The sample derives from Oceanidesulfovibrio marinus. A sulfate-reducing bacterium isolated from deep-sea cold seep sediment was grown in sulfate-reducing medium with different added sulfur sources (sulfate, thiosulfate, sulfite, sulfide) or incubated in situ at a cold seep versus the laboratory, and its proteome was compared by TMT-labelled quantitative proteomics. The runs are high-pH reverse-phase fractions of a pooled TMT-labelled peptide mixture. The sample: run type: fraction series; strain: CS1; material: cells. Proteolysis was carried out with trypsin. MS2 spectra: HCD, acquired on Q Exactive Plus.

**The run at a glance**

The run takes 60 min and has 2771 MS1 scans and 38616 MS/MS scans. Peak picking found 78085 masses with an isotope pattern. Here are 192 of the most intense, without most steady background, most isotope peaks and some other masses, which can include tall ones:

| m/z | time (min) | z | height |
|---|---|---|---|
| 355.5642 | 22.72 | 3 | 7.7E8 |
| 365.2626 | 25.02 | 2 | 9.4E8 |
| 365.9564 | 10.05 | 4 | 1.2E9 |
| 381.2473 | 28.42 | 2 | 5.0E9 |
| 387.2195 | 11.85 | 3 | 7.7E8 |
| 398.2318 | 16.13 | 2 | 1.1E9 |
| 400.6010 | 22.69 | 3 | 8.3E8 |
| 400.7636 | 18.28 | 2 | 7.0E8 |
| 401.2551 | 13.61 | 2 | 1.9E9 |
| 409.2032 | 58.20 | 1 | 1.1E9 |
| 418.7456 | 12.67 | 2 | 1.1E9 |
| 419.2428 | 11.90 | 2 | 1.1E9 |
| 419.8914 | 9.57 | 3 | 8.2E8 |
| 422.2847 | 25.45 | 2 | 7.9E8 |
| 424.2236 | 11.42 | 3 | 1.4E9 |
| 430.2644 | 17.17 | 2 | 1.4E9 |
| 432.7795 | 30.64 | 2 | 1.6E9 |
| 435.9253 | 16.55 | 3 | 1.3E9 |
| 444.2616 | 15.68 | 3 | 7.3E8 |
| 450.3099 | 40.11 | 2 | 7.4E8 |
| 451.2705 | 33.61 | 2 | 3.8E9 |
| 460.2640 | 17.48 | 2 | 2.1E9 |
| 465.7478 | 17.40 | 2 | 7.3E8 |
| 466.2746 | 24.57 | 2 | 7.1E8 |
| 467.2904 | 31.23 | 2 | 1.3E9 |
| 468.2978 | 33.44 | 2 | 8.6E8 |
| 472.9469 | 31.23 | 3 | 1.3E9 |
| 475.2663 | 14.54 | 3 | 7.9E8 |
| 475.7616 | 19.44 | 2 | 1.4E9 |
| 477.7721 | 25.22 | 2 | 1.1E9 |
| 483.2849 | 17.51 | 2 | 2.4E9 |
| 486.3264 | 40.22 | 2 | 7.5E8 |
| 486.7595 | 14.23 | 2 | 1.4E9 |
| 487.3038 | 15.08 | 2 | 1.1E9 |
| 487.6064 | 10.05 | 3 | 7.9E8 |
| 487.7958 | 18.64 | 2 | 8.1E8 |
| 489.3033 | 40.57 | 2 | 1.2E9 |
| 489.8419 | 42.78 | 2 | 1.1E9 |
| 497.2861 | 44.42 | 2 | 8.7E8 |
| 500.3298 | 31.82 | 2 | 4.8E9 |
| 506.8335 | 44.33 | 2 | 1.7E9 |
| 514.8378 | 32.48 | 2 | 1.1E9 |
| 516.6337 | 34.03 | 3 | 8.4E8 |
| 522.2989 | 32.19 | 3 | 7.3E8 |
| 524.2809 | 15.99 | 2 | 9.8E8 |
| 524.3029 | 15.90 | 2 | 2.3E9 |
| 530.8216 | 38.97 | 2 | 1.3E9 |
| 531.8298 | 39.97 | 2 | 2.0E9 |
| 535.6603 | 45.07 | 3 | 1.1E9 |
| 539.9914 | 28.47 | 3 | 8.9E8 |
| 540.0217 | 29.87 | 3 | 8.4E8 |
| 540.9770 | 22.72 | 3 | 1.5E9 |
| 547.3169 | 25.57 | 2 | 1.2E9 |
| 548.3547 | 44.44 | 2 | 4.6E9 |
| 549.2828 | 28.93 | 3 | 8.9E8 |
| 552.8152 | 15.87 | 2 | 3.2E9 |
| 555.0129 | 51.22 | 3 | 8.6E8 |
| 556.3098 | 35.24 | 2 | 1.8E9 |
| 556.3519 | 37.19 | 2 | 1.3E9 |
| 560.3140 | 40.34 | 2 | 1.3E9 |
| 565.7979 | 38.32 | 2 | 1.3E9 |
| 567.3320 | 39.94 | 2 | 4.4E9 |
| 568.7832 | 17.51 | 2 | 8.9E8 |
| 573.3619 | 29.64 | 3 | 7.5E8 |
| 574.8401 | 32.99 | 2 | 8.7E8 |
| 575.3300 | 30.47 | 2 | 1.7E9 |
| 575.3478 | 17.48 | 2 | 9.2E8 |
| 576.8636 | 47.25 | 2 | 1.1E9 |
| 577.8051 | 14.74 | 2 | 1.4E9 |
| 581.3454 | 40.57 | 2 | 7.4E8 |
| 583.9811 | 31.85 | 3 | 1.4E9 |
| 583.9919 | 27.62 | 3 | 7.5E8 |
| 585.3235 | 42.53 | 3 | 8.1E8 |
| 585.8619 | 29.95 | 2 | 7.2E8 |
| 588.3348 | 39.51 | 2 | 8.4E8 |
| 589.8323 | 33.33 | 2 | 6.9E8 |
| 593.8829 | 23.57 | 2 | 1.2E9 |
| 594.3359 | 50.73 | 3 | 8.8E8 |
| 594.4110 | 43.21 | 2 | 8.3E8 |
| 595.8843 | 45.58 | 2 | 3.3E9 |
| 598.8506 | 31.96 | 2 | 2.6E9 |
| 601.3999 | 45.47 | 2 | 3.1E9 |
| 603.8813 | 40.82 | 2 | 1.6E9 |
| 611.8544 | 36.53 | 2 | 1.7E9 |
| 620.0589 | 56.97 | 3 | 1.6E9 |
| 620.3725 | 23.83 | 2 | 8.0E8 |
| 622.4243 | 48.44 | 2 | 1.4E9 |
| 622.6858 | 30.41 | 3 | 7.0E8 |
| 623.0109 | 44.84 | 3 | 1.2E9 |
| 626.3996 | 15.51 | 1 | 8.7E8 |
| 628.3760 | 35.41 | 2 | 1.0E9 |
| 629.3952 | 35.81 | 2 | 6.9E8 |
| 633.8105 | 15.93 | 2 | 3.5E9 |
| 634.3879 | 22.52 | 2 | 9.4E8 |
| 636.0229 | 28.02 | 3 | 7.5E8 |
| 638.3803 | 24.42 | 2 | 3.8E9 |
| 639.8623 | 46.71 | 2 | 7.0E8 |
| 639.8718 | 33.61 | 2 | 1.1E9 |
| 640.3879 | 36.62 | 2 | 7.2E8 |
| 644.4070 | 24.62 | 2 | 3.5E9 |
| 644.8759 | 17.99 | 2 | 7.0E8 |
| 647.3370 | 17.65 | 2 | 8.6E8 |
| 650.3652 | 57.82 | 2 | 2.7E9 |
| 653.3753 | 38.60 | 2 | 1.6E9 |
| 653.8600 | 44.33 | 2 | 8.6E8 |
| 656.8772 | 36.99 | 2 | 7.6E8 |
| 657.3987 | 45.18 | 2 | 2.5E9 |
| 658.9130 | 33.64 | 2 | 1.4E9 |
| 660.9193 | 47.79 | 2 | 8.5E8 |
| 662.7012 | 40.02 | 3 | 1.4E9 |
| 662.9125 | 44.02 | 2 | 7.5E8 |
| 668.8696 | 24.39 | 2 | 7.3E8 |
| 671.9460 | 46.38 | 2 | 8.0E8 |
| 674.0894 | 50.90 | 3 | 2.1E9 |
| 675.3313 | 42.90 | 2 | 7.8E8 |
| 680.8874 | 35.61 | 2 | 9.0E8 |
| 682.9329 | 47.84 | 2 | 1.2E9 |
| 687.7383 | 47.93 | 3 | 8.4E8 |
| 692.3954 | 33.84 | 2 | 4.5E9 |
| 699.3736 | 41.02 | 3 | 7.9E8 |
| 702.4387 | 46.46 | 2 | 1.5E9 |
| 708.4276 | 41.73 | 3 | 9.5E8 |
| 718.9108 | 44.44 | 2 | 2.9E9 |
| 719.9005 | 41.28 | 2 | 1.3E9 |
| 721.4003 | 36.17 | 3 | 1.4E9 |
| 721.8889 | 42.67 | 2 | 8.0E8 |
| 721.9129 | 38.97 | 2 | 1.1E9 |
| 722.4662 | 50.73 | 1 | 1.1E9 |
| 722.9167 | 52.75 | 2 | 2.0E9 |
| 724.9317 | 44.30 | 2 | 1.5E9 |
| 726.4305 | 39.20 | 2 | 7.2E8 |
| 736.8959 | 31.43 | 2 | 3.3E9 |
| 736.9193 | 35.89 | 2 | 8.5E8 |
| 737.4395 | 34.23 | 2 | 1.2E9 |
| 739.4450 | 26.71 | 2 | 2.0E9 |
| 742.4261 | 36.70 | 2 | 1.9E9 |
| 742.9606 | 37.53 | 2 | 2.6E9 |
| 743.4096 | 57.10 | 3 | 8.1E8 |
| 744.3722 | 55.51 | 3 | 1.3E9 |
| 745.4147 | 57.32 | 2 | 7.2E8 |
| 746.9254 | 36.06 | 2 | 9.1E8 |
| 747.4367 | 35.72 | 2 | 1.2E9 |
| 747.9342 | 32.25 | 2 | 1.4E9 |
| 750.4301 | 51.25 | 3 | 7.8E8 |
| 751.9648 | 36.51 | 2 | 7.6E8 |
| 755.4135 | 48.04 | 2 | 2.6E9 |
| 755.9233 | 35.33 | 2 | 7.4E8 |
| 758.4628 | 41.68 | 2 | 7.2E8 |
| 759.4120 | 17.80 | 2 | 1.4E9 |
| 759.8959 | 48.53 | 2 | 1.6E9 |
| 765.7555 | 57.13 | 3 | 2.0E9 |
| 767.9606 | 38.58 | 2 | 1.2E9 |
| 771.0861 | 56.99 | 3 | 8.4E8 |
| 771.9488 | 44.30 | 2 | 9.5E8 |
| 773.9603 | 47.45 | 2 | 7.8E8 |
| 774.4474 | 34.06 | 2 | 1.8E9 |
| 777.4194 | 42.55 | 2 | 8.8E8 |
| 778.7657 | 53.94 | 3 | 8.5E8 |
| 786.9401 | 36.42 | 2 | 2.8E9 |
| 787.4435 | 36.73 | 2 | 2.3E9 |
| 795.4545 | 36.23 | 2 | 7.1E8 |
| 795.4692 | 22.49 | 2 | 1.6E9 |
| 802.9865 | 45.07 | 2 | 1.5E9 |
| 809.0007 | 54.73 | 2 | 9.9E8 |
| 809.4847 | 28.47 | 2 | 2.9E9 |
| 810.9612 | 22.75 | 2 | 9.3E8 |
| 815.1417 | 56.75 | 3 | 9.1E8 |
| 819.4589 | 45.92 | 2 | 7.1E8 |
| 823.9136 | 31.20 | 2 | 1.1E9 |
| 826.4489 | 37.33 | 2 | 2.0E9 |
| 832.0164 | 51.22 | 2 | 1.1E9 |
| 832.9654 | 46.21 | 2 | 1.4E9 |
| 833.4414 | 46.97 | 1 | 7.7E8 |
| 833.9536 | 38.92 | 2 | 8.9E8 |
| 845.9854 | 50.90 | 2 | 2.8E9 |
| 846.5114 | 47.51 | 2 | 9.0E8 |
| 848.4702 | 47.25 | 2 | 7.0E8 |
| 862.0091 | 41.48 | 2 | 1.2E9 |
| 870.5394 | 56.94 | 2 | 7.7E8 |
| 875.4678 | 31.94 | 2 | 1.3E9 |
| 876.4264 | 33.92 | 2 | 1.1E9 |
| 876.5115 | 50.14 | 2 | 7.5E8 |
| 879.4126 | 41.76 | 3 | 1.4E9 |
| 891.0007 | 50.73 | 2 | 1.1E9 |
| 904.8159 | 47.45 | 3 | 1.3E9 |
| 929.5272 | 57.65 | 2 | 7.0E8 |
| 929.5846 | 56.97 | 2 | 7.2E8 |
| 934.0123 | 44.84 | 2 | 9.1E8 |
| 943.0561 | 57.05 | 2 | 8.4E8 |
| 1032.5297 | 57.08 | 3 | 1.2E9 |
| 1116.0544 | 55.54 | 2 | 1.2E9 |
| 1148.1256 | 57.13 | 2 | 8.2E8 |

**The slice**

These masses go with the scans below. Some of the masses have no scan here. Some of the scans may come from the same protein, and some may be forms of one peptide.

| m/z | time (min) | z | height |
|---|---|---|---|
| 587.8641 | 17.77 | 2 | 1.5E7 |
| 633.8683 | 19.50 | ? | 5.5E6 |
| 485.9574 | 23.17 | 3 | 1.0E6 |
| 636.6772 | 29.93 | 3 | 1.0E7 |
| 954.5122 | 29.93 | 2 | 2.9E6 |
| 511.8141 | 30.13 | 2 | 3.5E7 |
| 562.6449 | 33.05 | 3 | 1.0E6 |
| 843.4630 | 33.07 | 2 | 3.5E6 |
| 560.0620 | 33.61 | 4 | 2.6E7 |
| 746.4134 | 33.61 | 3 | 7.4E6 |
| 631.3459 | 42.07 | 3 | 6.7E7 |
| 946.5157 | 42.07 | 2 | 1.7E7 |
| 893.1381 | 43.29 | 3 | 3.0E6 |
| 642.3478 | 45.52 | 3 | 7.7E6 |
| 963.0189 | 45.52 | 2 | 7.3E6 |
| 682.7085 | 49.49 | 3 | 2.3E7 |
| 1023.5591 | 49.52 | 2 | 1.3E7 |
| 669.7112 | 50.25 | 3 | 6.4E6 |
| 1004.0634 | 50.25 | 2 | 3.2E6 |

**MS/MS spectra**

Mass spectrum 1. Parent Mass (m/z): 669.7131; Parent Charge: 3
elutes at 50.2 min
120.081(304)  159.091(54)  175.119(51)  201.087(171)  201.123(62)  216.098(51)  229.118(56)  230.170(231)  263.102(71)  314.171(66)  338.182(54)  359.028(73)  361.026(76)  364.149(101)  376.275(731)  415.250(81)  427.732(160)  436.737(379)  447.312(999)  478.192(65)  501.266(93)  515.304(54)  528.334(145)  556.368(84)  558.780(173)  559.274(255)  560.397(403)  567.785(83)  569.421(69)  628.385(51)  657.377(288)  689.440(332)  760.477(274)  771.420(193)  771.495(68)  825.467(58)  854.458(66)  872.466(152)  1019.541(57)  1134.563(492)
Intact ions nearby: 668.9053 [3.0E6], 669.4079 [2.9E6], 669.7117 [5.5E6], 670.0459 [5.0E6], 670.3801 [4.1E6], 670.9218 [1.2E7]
Peptide candidates:
1. [+229.1629]-GQLENTFDIAELAK[+229.1629] [99%]
Source protein: 2-oxoacid:ferredoxin oxidoreductase subunit beta (DQK91_11440, A0A6P1ZIK0)
Peaks accounted for:
447.31  y2
376.28  y1
1134.56  b8
560.40  y3
689.44  y4
120.08  Imm-F
657.38  b4
760.48  y5
230.17  tag ion
771.42  b5
201.09  int. AE
872.47  b6
528.33  b3
364.15  int. TFD
415.25  b2
263.10  int. FD
314.17  int. IAE
854.46  b6-18
478.19  int. NTFD
201.12  int. DI-28
1019.54  b7
229.12  int. DI
216.10  int. NT

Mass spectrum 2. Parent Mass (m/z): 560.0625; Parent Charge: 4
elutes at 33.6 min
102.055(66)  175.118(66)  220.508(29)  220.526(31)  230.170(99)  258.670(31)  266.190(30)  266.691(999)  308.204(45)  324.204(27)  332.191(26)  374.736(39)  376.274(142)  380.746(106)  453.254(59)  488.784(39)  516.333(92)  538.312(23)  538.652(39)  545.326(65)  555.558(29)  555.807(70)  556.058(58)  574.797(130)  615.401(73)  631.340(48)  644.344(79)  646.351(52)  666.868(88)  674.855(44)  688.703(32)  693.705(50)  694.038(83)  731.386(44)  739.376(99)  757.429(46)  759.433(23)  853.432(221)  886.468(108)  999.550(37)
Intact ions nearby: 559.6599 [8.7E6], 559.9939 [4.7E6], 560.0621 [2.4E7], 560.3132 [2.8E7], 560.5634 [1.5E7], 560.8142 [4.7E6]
Peptide candidates:
1. [+229.1629]-RYNIENELSELDK[+229.1629]R [99%]
Source protein: ATP synthase subunit b (atpF, A0A6P1ZK30)
Peaks accounted for:
266.69  y2^2
853.43  b12^2
574.80  b7^2
380.75  y4^2
230.17  tag ion
739.38  b10^2
666.87  y9^2
555.81  prec-17^4
175.12  y1
102.06  Imm-E
545.33  y7^2
453.25  b5^2
556.06  prec-17^4 isotope
646.35  b3-17
631.34  b8^2
674.86  b9^2
731.39  y10^2
488.78  y6^2
555.56  prec-18^4
324.20  y3^2
332.19  b3^2
759.43  b4-17

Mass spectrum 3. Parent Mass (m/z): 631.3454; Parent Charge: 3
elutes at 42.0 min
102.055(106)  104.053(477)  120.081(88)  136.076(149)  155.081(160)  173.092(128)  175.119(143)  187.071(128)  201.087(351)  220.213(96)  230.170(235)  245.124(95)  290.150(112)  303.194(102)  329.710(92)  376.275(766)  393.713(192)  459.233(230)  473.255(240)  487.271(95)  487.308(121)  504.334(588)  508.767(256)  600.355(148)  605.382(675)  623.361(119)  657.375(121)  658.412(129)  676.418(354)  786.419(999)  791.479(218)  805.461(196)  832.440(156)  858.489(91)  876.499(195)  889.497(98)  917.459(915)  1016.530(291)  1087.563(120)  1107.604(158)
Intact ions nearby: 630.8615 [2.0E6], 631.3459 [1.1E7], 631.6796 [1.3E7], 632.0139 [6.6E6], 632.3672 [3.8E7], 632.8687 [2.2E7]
Peptide candidates:
1. [+229.1629]-EQLGEMVAEATQK[+229.1629] [99%]
Source protein: ATP synthase subunit b (atpF, A0A6P1ZK30)
Peaks accounted for:
786.42  b5
917.46  b6
376.28  y1
605.38  y3
504.33  y2
104.05  Imm-M
676.42  y4
201.09  int. AE
1016.53  b7
230.17  tag ion
805.46  y5
876.50  y6
155.08  int. AT-18
600.36  b3
658.41  y4-18
173.09  int. AT
187.07  int. GE
487.31  y2-17
657.38  b4
1087.56  b8
102.06  Imm-E
303.19  y3^2
487.27  b2
329.71  y4-18^2
858.49  y6-18

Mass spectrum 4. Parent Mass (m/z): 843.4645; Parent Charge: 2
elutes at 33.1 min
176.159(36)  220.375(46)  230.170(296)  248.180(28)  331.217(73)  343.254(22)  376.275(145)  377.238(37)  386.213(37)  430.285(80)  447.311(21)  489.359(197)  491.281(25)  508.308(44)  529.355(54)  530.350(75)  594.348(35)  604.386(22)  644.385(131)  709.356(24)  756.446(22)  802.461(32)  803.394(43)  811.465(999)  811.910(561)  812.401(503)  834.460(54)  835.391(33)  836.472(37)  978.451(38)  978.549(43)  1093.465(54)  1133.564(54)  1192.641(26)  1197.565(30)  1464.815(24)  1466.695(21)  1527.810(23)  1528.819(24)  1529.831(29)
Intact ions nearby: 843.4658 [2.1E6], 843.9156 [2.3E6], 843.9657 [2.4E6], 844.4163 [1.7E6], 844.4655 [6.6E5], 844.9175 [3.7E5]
Peptide candidates:
1. [+229.1629]-TVVDM[+15.9949]YQDLK[+229.1629] [99%]
Source protein: 2-oxoacid:ferredoxin oxidoreductase subunit beta (DQK91_11440, A0A6P1ZIK0)
Peaks accounted for:
811.47  prec-64^2
230.17  tag ion
489.36  y2
376.28  y1
644.39  b4
430.29  b2
331.22  b1
1133.56  b8-64
529.36  b3
834.46  prec-18^2
978.55  y6-64
1197.57  b8
1192.64  y8-64
604.39  y3

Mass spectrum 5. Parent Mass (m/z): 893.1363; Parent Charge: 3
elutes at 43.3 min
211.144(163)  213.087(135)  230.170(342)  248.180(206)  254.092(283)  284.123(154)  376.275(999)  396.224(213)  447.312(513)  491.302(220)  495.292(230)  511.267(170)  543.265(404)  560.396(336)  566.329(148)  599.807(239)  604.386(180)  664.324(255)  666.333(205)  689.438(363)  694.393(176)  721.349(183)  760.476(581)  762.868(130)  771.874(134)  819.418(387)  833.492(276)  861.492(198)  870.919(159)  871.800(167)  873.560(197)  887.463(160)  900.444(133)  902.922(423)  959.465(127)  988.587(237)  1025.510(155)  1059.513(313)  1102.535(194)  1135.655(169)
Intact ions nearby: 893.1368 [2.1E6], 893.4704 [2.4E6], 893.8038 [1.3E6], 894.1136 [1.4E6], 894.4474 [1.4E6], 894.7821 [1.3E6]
Against scan 1, the neutral mass is about 670.27 Da heavier. Shared peaks include scan 1's y1, y2, y3, y4 and y5.
Peptide candidates:
1. [+229.1629]-SM[+15.9949]TTPHGQLENTFDIAELAK[+229.1629] [99%]
Source protein: 2-oxoacid:ferredoxin oxidoreductase subunit beta (DQK91_11440, A0A6P1ZIK0)
Peaks accounted for:
376.28  y1
760.48  y5
447.31  y2
902.92  b14^2
543.27  b8^2
689.44  y4
230.17  tag ion
560.40  y3
664.32  b10^2
599.81  b9^2
988.59  y7
666.33  b4
873.56  y6
721.35  b11^2
1135.66  y8
871.80  prec-64^3
887.46  prec-17^3
771.87  b12^2
900.44  b6
762.87  b12-18^2
959.47  b15^2

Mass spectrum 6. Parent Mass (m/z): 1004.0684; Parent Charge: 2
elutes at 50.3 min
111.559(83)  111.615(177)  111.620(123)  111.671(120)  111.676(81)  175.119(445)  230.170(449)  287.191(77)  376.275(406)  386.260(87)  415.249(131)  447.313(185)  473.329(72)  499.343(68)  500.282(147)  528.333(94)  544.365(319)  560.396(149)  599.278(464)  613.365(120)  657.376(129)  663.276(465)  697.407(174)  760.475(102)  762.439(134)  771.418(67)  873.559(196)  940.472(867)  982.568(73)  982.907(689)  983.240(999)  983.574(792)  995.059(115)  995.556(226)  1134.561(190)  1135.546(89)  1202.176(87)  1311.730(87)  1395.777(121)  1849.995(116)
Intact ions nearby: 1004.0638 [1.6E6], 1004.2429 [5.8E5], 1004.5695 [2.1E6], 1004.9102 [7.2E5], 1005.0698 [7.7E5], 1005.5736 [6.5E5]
Same neutral mass as scan 1, in a different charge state and at about the same time. The peaks in common include that scan's b3, b4, b5, b8, y1, y2, y3 and y5.
Peptide candidates:
1. [+229.1629]-GQLENTFDIAELAK[+229.1629] [90%]
Source protein: 2-oxoacid:ferredoxin oxidoreductase subunit beta (DQK91_11440, A0A6P1ZIK0)
Peaks accounted for:
230.17  tag ion
376.28  y1
995.56  prec-18^2 isotope
873.56  y6
1134.56  b8
447.31  y2
560.40  y3
415.25  b2
657.38  b4
995.06  prec-18^2
760.48  y5
528.33  b3
287.19  b1
771.42  b5

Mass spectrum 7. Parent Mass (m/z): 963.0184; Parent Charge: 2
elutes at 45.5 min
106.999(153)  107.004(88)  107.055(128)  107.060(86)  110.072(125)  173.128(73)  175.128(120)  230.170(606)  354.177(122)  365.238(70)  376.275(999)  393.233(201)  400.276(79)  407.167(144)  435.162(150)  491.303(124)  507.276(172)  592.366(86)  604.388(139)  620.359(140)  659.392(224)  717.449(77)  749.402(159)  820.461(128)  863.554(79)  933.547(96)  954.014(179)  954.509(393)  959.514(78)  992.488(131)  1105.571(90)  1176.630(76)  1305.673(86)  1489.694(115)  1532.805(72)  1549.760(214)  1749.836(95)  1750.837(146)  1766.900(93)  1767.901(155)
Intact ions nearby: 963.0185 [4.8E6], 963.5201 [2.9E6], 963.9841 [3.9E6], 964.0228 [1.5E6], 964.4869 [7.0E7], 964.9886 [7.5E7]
Peptide candidates:
1. [+229.1629]-YNIENELSELDK[+229.1629] [99%]
Source protein: ATP synthase subunit b (atpF, A0A6P1ZK30)
Peaks accounted for:
376.28  y1
230.17  tag ion
954.51  prec-17^2
1549.76  b11
393.23  b1
954.01  prec-18^2
507.28  b2
749.40  b4
620.36  b3
604.39  y3
992.49  b6
820.46  y5
491.30  y2
933.55  y6
1105.57  b7
592.37  a3
1305.67  y9
1176.63  y8
1532.81  y11
365.24  a1

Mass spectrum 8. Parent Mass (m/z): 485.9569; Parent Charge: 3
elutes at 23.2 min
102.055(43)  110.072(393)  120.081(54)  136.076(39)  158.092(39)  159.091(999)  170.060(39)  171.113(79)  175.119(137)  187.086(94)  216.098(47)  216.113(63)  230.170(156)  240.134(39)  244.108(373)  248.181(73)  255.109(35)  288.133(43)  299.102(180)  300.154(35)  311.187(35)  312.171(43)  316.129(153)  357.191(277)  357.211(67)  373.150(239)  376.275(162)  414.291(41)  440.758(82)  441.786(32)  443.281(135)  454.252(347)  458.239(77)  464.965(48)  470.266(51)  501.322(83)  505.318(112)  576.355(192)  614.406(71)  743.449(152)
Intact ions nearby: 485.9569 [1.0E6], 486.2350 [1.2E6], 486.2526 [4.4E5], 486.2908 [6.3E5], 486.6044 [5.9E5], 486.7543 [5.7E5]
Peptide candidates:
1. [+229.1629]-ASIIEHAEK[+229.1629] [98%]
Source protein: ATP synthase subunit b (atpF, A0A6P1ZK30)
Peaks accounted for:
110.07  Imm-H
576.36  y3
376.28  y1
230.17  tag ion
743.45  b5
505.32  y2
501.32  b3
440.76  b6^2
614.41  b4
357.21  y4^2
102.06  Imm-E

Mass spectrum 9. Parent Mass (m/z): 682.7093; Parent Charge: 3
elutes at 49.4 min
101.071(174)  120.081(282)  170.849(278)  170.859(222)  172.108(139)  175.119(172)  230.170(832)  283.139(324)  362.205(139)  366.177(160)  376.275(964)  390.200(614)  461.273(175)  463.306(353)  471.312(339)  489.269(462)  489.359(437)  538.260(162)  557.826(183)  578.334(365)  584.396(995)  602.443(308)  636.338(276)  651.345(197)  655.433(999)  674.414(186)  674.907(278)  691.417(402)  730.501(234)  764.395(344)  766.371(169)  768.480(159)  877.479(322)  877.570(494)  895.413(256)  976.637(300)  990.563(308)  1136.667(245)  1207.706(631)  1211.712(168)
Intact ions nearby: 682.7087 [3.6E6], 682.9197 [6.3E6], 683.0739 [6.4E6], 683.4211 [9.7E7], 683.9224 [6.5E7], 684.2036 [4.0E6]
Peptide candidates:
1. [+229.1629]-GLAIAPGQTLEDLYAER [99%]
Source protein: Shikimate kinase (aroK, A0A6P1ZQM2)
Peaks accounted for:
655.43  b5
584.40  b4
230.17  tag ion
471.31  b3
283.14  int. PGQ
895.41  y7
651.35  y5
101.07  Imm-Q
175.12  y1
766.37  y6
538.26  y4
Probable co-eluting peptide: [+229.1629]-C[+57.0215]VFQLLK[+229.1629]/2 at m/z 683.42, with y1 376.28, b2 489.27, y2 489.36, y3 602.44, b3 636.34, y4 730.50, b4 764.40, b5 877.48, y5 877.57, y6 976.64, b6 990.56

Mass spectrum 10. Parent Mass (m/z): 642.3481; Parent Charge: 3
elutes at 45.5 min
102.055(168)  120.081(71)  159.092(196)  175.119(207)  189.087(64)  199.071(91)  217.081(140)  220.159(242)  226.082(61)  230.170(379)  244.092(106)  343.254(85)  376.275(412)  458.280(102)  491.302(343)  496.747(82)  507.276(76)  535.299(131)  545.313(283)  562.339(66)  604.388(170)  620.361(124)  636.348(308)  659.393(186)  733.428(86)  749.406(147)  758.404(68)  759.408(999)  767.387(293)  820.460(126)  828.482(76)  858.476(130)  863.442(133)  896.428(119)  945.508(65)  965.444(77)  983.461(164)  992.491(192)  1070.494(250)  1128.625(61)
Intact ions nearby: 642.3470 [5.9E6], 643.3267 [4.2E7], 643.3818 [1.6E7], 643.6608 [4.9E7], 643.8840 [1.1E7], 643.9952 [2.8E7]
The same neutral mass as scan 7, at another charge and at about the same time. Shared peaks include scan 7's b2, b3, b4, b6, y1, y2, y3 and y5.
Peptide candidates:
1. [+229.1629]-YNIENELSELDK[+229.1629] [99%]
Source protein: ATP synthase subunit b (atpF, A0A6P1ZK30)
Peaks accounted for:
376.28  y1
230.17  tag ion
491.30  y2
636.35  prec-18^3
992.49  b6
604.39  y3
102.06  Imm-E
749.41  b4
863.44  b5
820.46  y5
620.36  b3
733.43  y4
507.28  b2

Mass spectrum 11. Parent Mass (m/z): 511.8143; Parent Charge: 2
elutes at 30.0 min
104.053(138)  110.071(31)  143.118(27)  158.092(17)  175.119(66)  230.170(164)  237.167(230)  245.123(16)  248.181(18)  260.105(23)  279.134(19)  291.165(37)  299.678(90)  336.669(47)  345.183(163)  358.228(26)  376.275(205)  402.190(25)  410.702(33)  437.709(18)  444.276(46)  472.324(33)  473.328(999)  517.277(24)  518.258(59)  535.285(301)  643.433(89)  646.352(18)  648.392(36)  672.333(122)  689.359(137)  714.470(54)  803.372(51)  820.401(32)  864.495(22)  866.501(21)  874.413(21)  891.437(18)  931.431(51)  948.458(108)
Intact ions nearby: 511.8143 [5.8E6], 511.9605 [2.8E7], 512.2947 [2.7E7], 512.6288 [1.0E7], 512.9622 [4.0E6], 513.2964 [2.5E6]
Peptide candidates:
1. [+229.1629]-ALYALSR [90%]
Source protein: tRNA pseudouridine synthase B (truB, A0ABX6NL40)
Peaks accounted for:
230.17  tag ion
175.12  y1
648.39  b4
158.09  y1-17
245.12  y2-17

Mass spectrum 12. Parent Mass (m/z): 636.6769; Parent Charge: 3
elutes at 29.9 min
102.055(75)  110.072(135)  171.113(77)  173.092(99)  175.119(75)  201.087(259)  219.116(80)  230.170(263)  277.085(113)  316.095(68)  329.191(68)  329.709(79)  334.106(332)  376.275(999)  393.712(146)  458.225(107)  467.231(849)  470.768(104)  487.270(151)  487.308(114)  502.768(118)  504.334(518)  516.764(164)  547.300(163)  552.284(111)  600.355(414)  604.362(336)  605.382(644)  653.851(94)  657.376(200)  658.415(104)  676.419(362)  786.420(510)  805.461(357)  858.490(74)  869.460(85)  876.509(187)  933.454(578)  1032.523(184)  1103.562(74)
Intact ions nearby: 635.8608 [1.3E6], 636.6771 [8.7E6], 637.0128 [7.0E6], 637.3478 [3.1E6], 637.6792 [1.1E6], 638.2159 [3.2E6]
Relative to scan 3, the neutral mass is about 15.99 Da heavier. Recurring here: that scan's b3, b4, b5, y1, y2, y3, y4 and y5. Moved by the same mass: that scan's b6 to 933.45, b7 to 1032.52, b8 to 1103.56.
Peptide candidates:
1. [+229.1629]-EQLGEM[+15.9949]VAEATQK[+229.1629] [99%]
Source protein: ATP synthase subunit b (atpF, A0A6P1ZK30)
Peaks accounted for:
376.28  y1
605.38  y3
933.45  b6
504.33  y2
786.42  b5
600.36  b3
676.42  y4
805.46  y5
334.11  int. GEM[+15.9949]
230.17  tag ion
201.09  int. AE
657.38  b4
1032.52  b7
487.27  b2
487.31  y2-17
277.09  int. EM[+15.9949]
658.42  y4-18
173.09  int. AT
869.46  b6-64
329.71  y4-18^2
171.11  int. LG
102.06  Imm-E
1103.56  b8
858.49  y6-18
316.10  int. GEM[+15.9949]-18

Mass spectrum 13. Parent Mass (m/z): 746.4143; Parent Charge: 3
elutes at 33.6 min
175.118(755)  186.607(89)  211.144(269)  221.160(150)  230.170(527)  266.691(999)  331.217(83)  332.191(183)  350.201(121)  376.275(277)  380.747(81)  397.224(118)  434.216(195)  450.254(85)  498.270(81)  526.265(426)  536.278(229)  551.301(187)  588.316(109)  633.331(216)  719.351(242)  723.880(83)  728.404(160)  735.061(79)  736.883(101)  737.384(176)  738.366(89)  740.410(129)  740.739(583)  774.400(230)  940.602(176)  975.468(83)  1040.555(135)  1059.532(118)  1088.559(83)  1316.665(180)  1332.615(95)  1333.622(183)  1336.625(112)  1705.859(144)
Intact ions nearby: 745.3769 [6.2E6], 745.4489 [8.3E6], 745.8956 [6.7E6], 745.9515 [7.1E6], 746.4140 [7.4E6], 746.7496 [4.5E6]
The same neutral mass as scan 2, at another charge and at about the same time. Shared peaks include scan 2's b3^2, y1, y2^2 and y4^2.
Peptide candidates:
1. [+229.1629]-RYNIENELSELDK[+229.1629]R [90%]
Source protein: ATP synthase subunit b (atpF, A0A6P1ZK30)
Peaks accounted for:
266.69  y2^2
175.12  y1
740.74  prec-17^3
230.17  tag ion
332.19  b3^2
1705.86  b12
740.41  prec-18^3
380.75  y4^2
Probable co-eluting peptide: [+229.1629]-GQMIDIGDVC[+57.0215]R/2 at m/z 746.88, with y3 434.22, y6 719.35, b5 774.40, b8 1059.53

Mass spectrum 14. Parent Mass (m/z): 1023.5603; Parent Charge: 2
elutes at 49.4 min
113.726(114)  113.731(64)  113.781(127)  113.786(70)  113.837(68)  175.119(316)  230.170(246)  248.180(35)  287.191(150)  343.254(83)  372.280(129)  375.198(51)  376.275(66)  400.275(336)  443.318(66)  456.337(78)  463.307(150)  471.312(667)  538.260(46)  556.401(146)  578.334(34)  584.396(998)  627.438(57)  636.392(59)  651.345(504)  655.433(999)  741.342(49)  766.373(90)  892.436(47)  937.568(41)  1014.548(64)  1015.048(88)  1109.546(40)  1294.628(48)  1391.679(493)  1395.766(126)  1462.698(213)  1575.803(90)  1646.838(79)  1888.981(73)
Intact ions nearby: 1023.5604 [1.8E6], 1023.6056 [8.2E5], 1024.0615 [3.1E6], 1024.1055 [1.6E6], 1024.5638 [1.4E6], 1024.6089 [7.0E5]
The same neutral mass as scan 9, in a different charge state and at about the same time. Recurring here: that scan's b3, b4, b5, y1, y4, y5 and y6.
Peptide candidates:
1. [+229.1629]-GLAIAPGQTLEDLYAER [99%]
Source protein: Shikimate kinase (aroK, A0A6P1ZQM2)
Peaks accounted for:
655.43  b5
584.40  b4
471.31  b3
651.35  y5
1391.68  y12
400.28  b2
175.12  y1
230.17  tag ion
287.19  b1
556.40  a4
372.28  a2
1395.77  b12
766.37  y6
1575.80  y14
1015.05  prec-17^2
1646.84  y15
443.32  a3
1014.55  prec-18^2
627.44  a5
375.20  y3
1294.63  y11
538.26  y4
937.57  b8
1109.55  y9

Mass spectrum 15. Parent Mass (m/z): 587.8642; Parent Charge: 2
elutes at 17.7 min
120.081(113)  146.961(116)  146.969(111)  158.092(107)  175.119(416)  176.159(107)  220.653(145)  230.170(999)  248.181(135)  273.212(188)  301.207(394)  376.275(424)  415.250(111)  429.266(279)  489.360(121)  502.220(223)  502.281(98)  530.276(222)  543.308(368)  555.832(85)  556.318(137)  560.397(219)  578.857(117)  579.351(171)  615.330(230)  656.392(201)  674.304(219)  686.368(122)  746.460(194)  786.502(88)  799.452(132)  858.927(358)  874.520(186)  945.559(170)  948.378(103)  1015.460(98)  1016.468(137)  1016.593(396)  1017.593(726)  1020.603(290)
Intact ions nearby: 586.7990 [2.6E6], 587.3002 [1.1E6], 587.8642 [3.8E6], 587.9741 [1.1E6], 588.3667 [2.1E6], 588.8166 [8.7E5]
Peptide candidates:
1. [+229.1629]-AQGEALK[+229.1629] [99%]
Source protein: ATP synthase subunit b (atpF, A0A6P1ZK30)
Peaks accounted for:
230.17  tag ion
376.28  y1
301.21  b1
429.27  b2
615.33  b4
560.40  y3
746.46  y5
273.21  a1
874.52  y6
579.35  prec-17^2
799.45  b6
686.37  b5
489.36  y2
578.86  prec-18^2

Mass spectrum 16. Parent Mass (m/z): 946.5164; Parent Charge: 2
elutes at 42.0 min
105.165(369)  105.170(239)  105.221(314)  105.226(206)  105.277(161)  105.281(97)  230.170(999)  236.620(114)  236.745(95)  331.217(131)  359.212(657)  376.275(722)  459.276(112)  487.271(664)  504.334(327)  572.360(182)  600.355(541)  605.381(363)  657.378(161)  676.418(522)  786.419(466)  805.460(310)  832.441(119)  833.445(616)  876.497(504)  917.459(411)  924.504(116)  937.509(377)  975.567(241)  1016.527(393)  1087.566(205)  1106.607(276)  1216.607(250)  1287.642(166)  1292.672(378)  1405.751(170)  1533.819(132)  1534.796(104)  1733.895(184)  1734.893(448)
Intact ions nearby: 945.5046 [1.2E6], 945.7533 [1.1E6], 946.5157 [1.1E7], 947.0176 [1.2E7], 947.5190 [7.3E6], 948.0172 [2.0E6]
Same neutral mass as scan 3, at another charge and at about the same time. The peaks in common include that scan's b7, b8, y1, y2, y3, y4, y5 and y6.
Peptide candidates:
1. [+229.1629]-EQLGEMVAEATQK[+229.1629] [99%]
Source protein: ATP synthase subunit b (atpF, A0A6P1ZK30)
Peaks accounted for:
230.17  tag ion
376.28  y1
487.27  b2
359.21  b1
600.36  b3
676.42  y4
876.50  y6
786.42  b5
917.46  b6
1016.53  b7
1292.67  y10
937.51  prec-18^2
605.38  y3
504.33  y2
805.46  y5
1106.61  y8
1216.61  b9
975.57  y7
1087.57  b8
572.36  a3
1405.75  y11
1287.64  b10
657.38  b4
1533.82  y12
331.22  a1
459.28  a2

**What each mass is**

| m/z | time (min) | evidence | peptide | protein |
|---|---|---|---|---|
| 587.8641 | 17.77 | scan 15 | [+229.1629]-AQGEALK[+229.1629] | atpF |
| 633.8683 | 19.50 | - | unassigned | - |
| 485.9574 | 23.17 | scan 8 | [+229.1629]-ASIIEHAEK[+229.1629] | atpF |
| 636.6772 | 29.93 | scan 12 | [+229.1629]-EQLGEM[+15.9949]VAEATQK[+229.1629] | atpF |
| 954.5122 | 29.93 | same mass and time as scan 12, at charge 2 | [+229.1629]-EQLGEM[+15.9949]VAEATQK[+229.1629] | atpF |
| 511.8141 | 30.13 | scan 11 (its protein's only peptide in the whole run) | [+229.1629]-ALYALSR | truB (rests on one peptide) |
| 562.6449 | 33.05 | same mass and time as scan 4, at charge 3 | [+229.1629]-TVVDM[+15.9949]YQDLK[+229.1629] | 2-oxoacid:ferredoxin oxidoreductase subunit beta (A0A6P1ZIK0) |
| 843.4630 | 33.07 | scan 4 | [+229.1629]-TVVDM[+15.9949]YQDLK[+229.1629] | 2-oxoacid:ferredoxin oxidoreductase subunit beta (A0A6P1ZIK0) |
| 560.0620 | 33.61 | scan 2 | [+229.1629]-RYNIENELSELDK[+229.1629]R | atpF |
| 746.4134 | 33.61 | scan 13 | [+229.1629]-RYNIENELSELDK[+229.1629]R | atpF |
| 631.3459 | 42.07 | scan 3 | [+229.1629]-EQLGEMVAEATQK[+229.1629] | atpF |
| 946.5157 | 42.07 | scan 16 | [+229.1629]-EQLGEMVAEATQK[+229.1629] | atpF |
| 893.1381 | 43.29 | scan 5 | [+229.1629]-SM[+15.9949]TTPHGQLENTFDIAELAK[+229.1629] | 2-oxoacid:ferredoxin oxidoreductase subunit beta (A0A6P1ZIK0) |
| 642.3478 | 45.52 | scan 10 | [+229.1629]-YNIENELSELDK[+229.1629] | atpF |
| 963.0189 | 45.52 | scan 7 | [+229.1629]-YNIENELSELDK[+229.1629] | atpF |
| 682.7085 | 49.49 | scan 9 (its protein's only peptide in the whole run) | [+229.1629]-GLAIAPGQTLEDLYAER | aroK (rests on one peptide) |
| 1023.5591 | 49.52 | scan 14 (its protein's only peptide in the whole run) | [+229.1629]-GLAIAPGQTLEDLYAER | aroK (rests on one peptide) |
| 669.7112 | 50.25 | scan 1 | [+229.1629]-GQLENTFDIAELAK[+229.1629] | 2-oxoacid:ferredoxin oxidoreductase subunit beta (A0A6P1ZIK0) |
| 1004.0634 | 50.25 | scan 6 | [+229.1629]-GQLENTFDIAELAK[+229.1629] | 2-oxoacid:ferredoxin oxidoreductase subunit beta (A0A6P1ZIK0) |

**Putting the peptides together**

- Scans 1, 4, 5 and 6: 3 peptides of 2-oxoacid:ferredoxin oxidoreductase subunit beta (DQK91_11440, A0A6P1ZIK0). These scans cover residues 147-166 and 218-227 of its 279 residues.
- Scans 2, 3, 7, 8, 10, 12, 13, 15 and 16: 5 peptides of ATP synthase subunit b (atpF, A0A6P1ZK30). These scans cover residues 73-86, 117-132 and 158-170 of its 195 residues.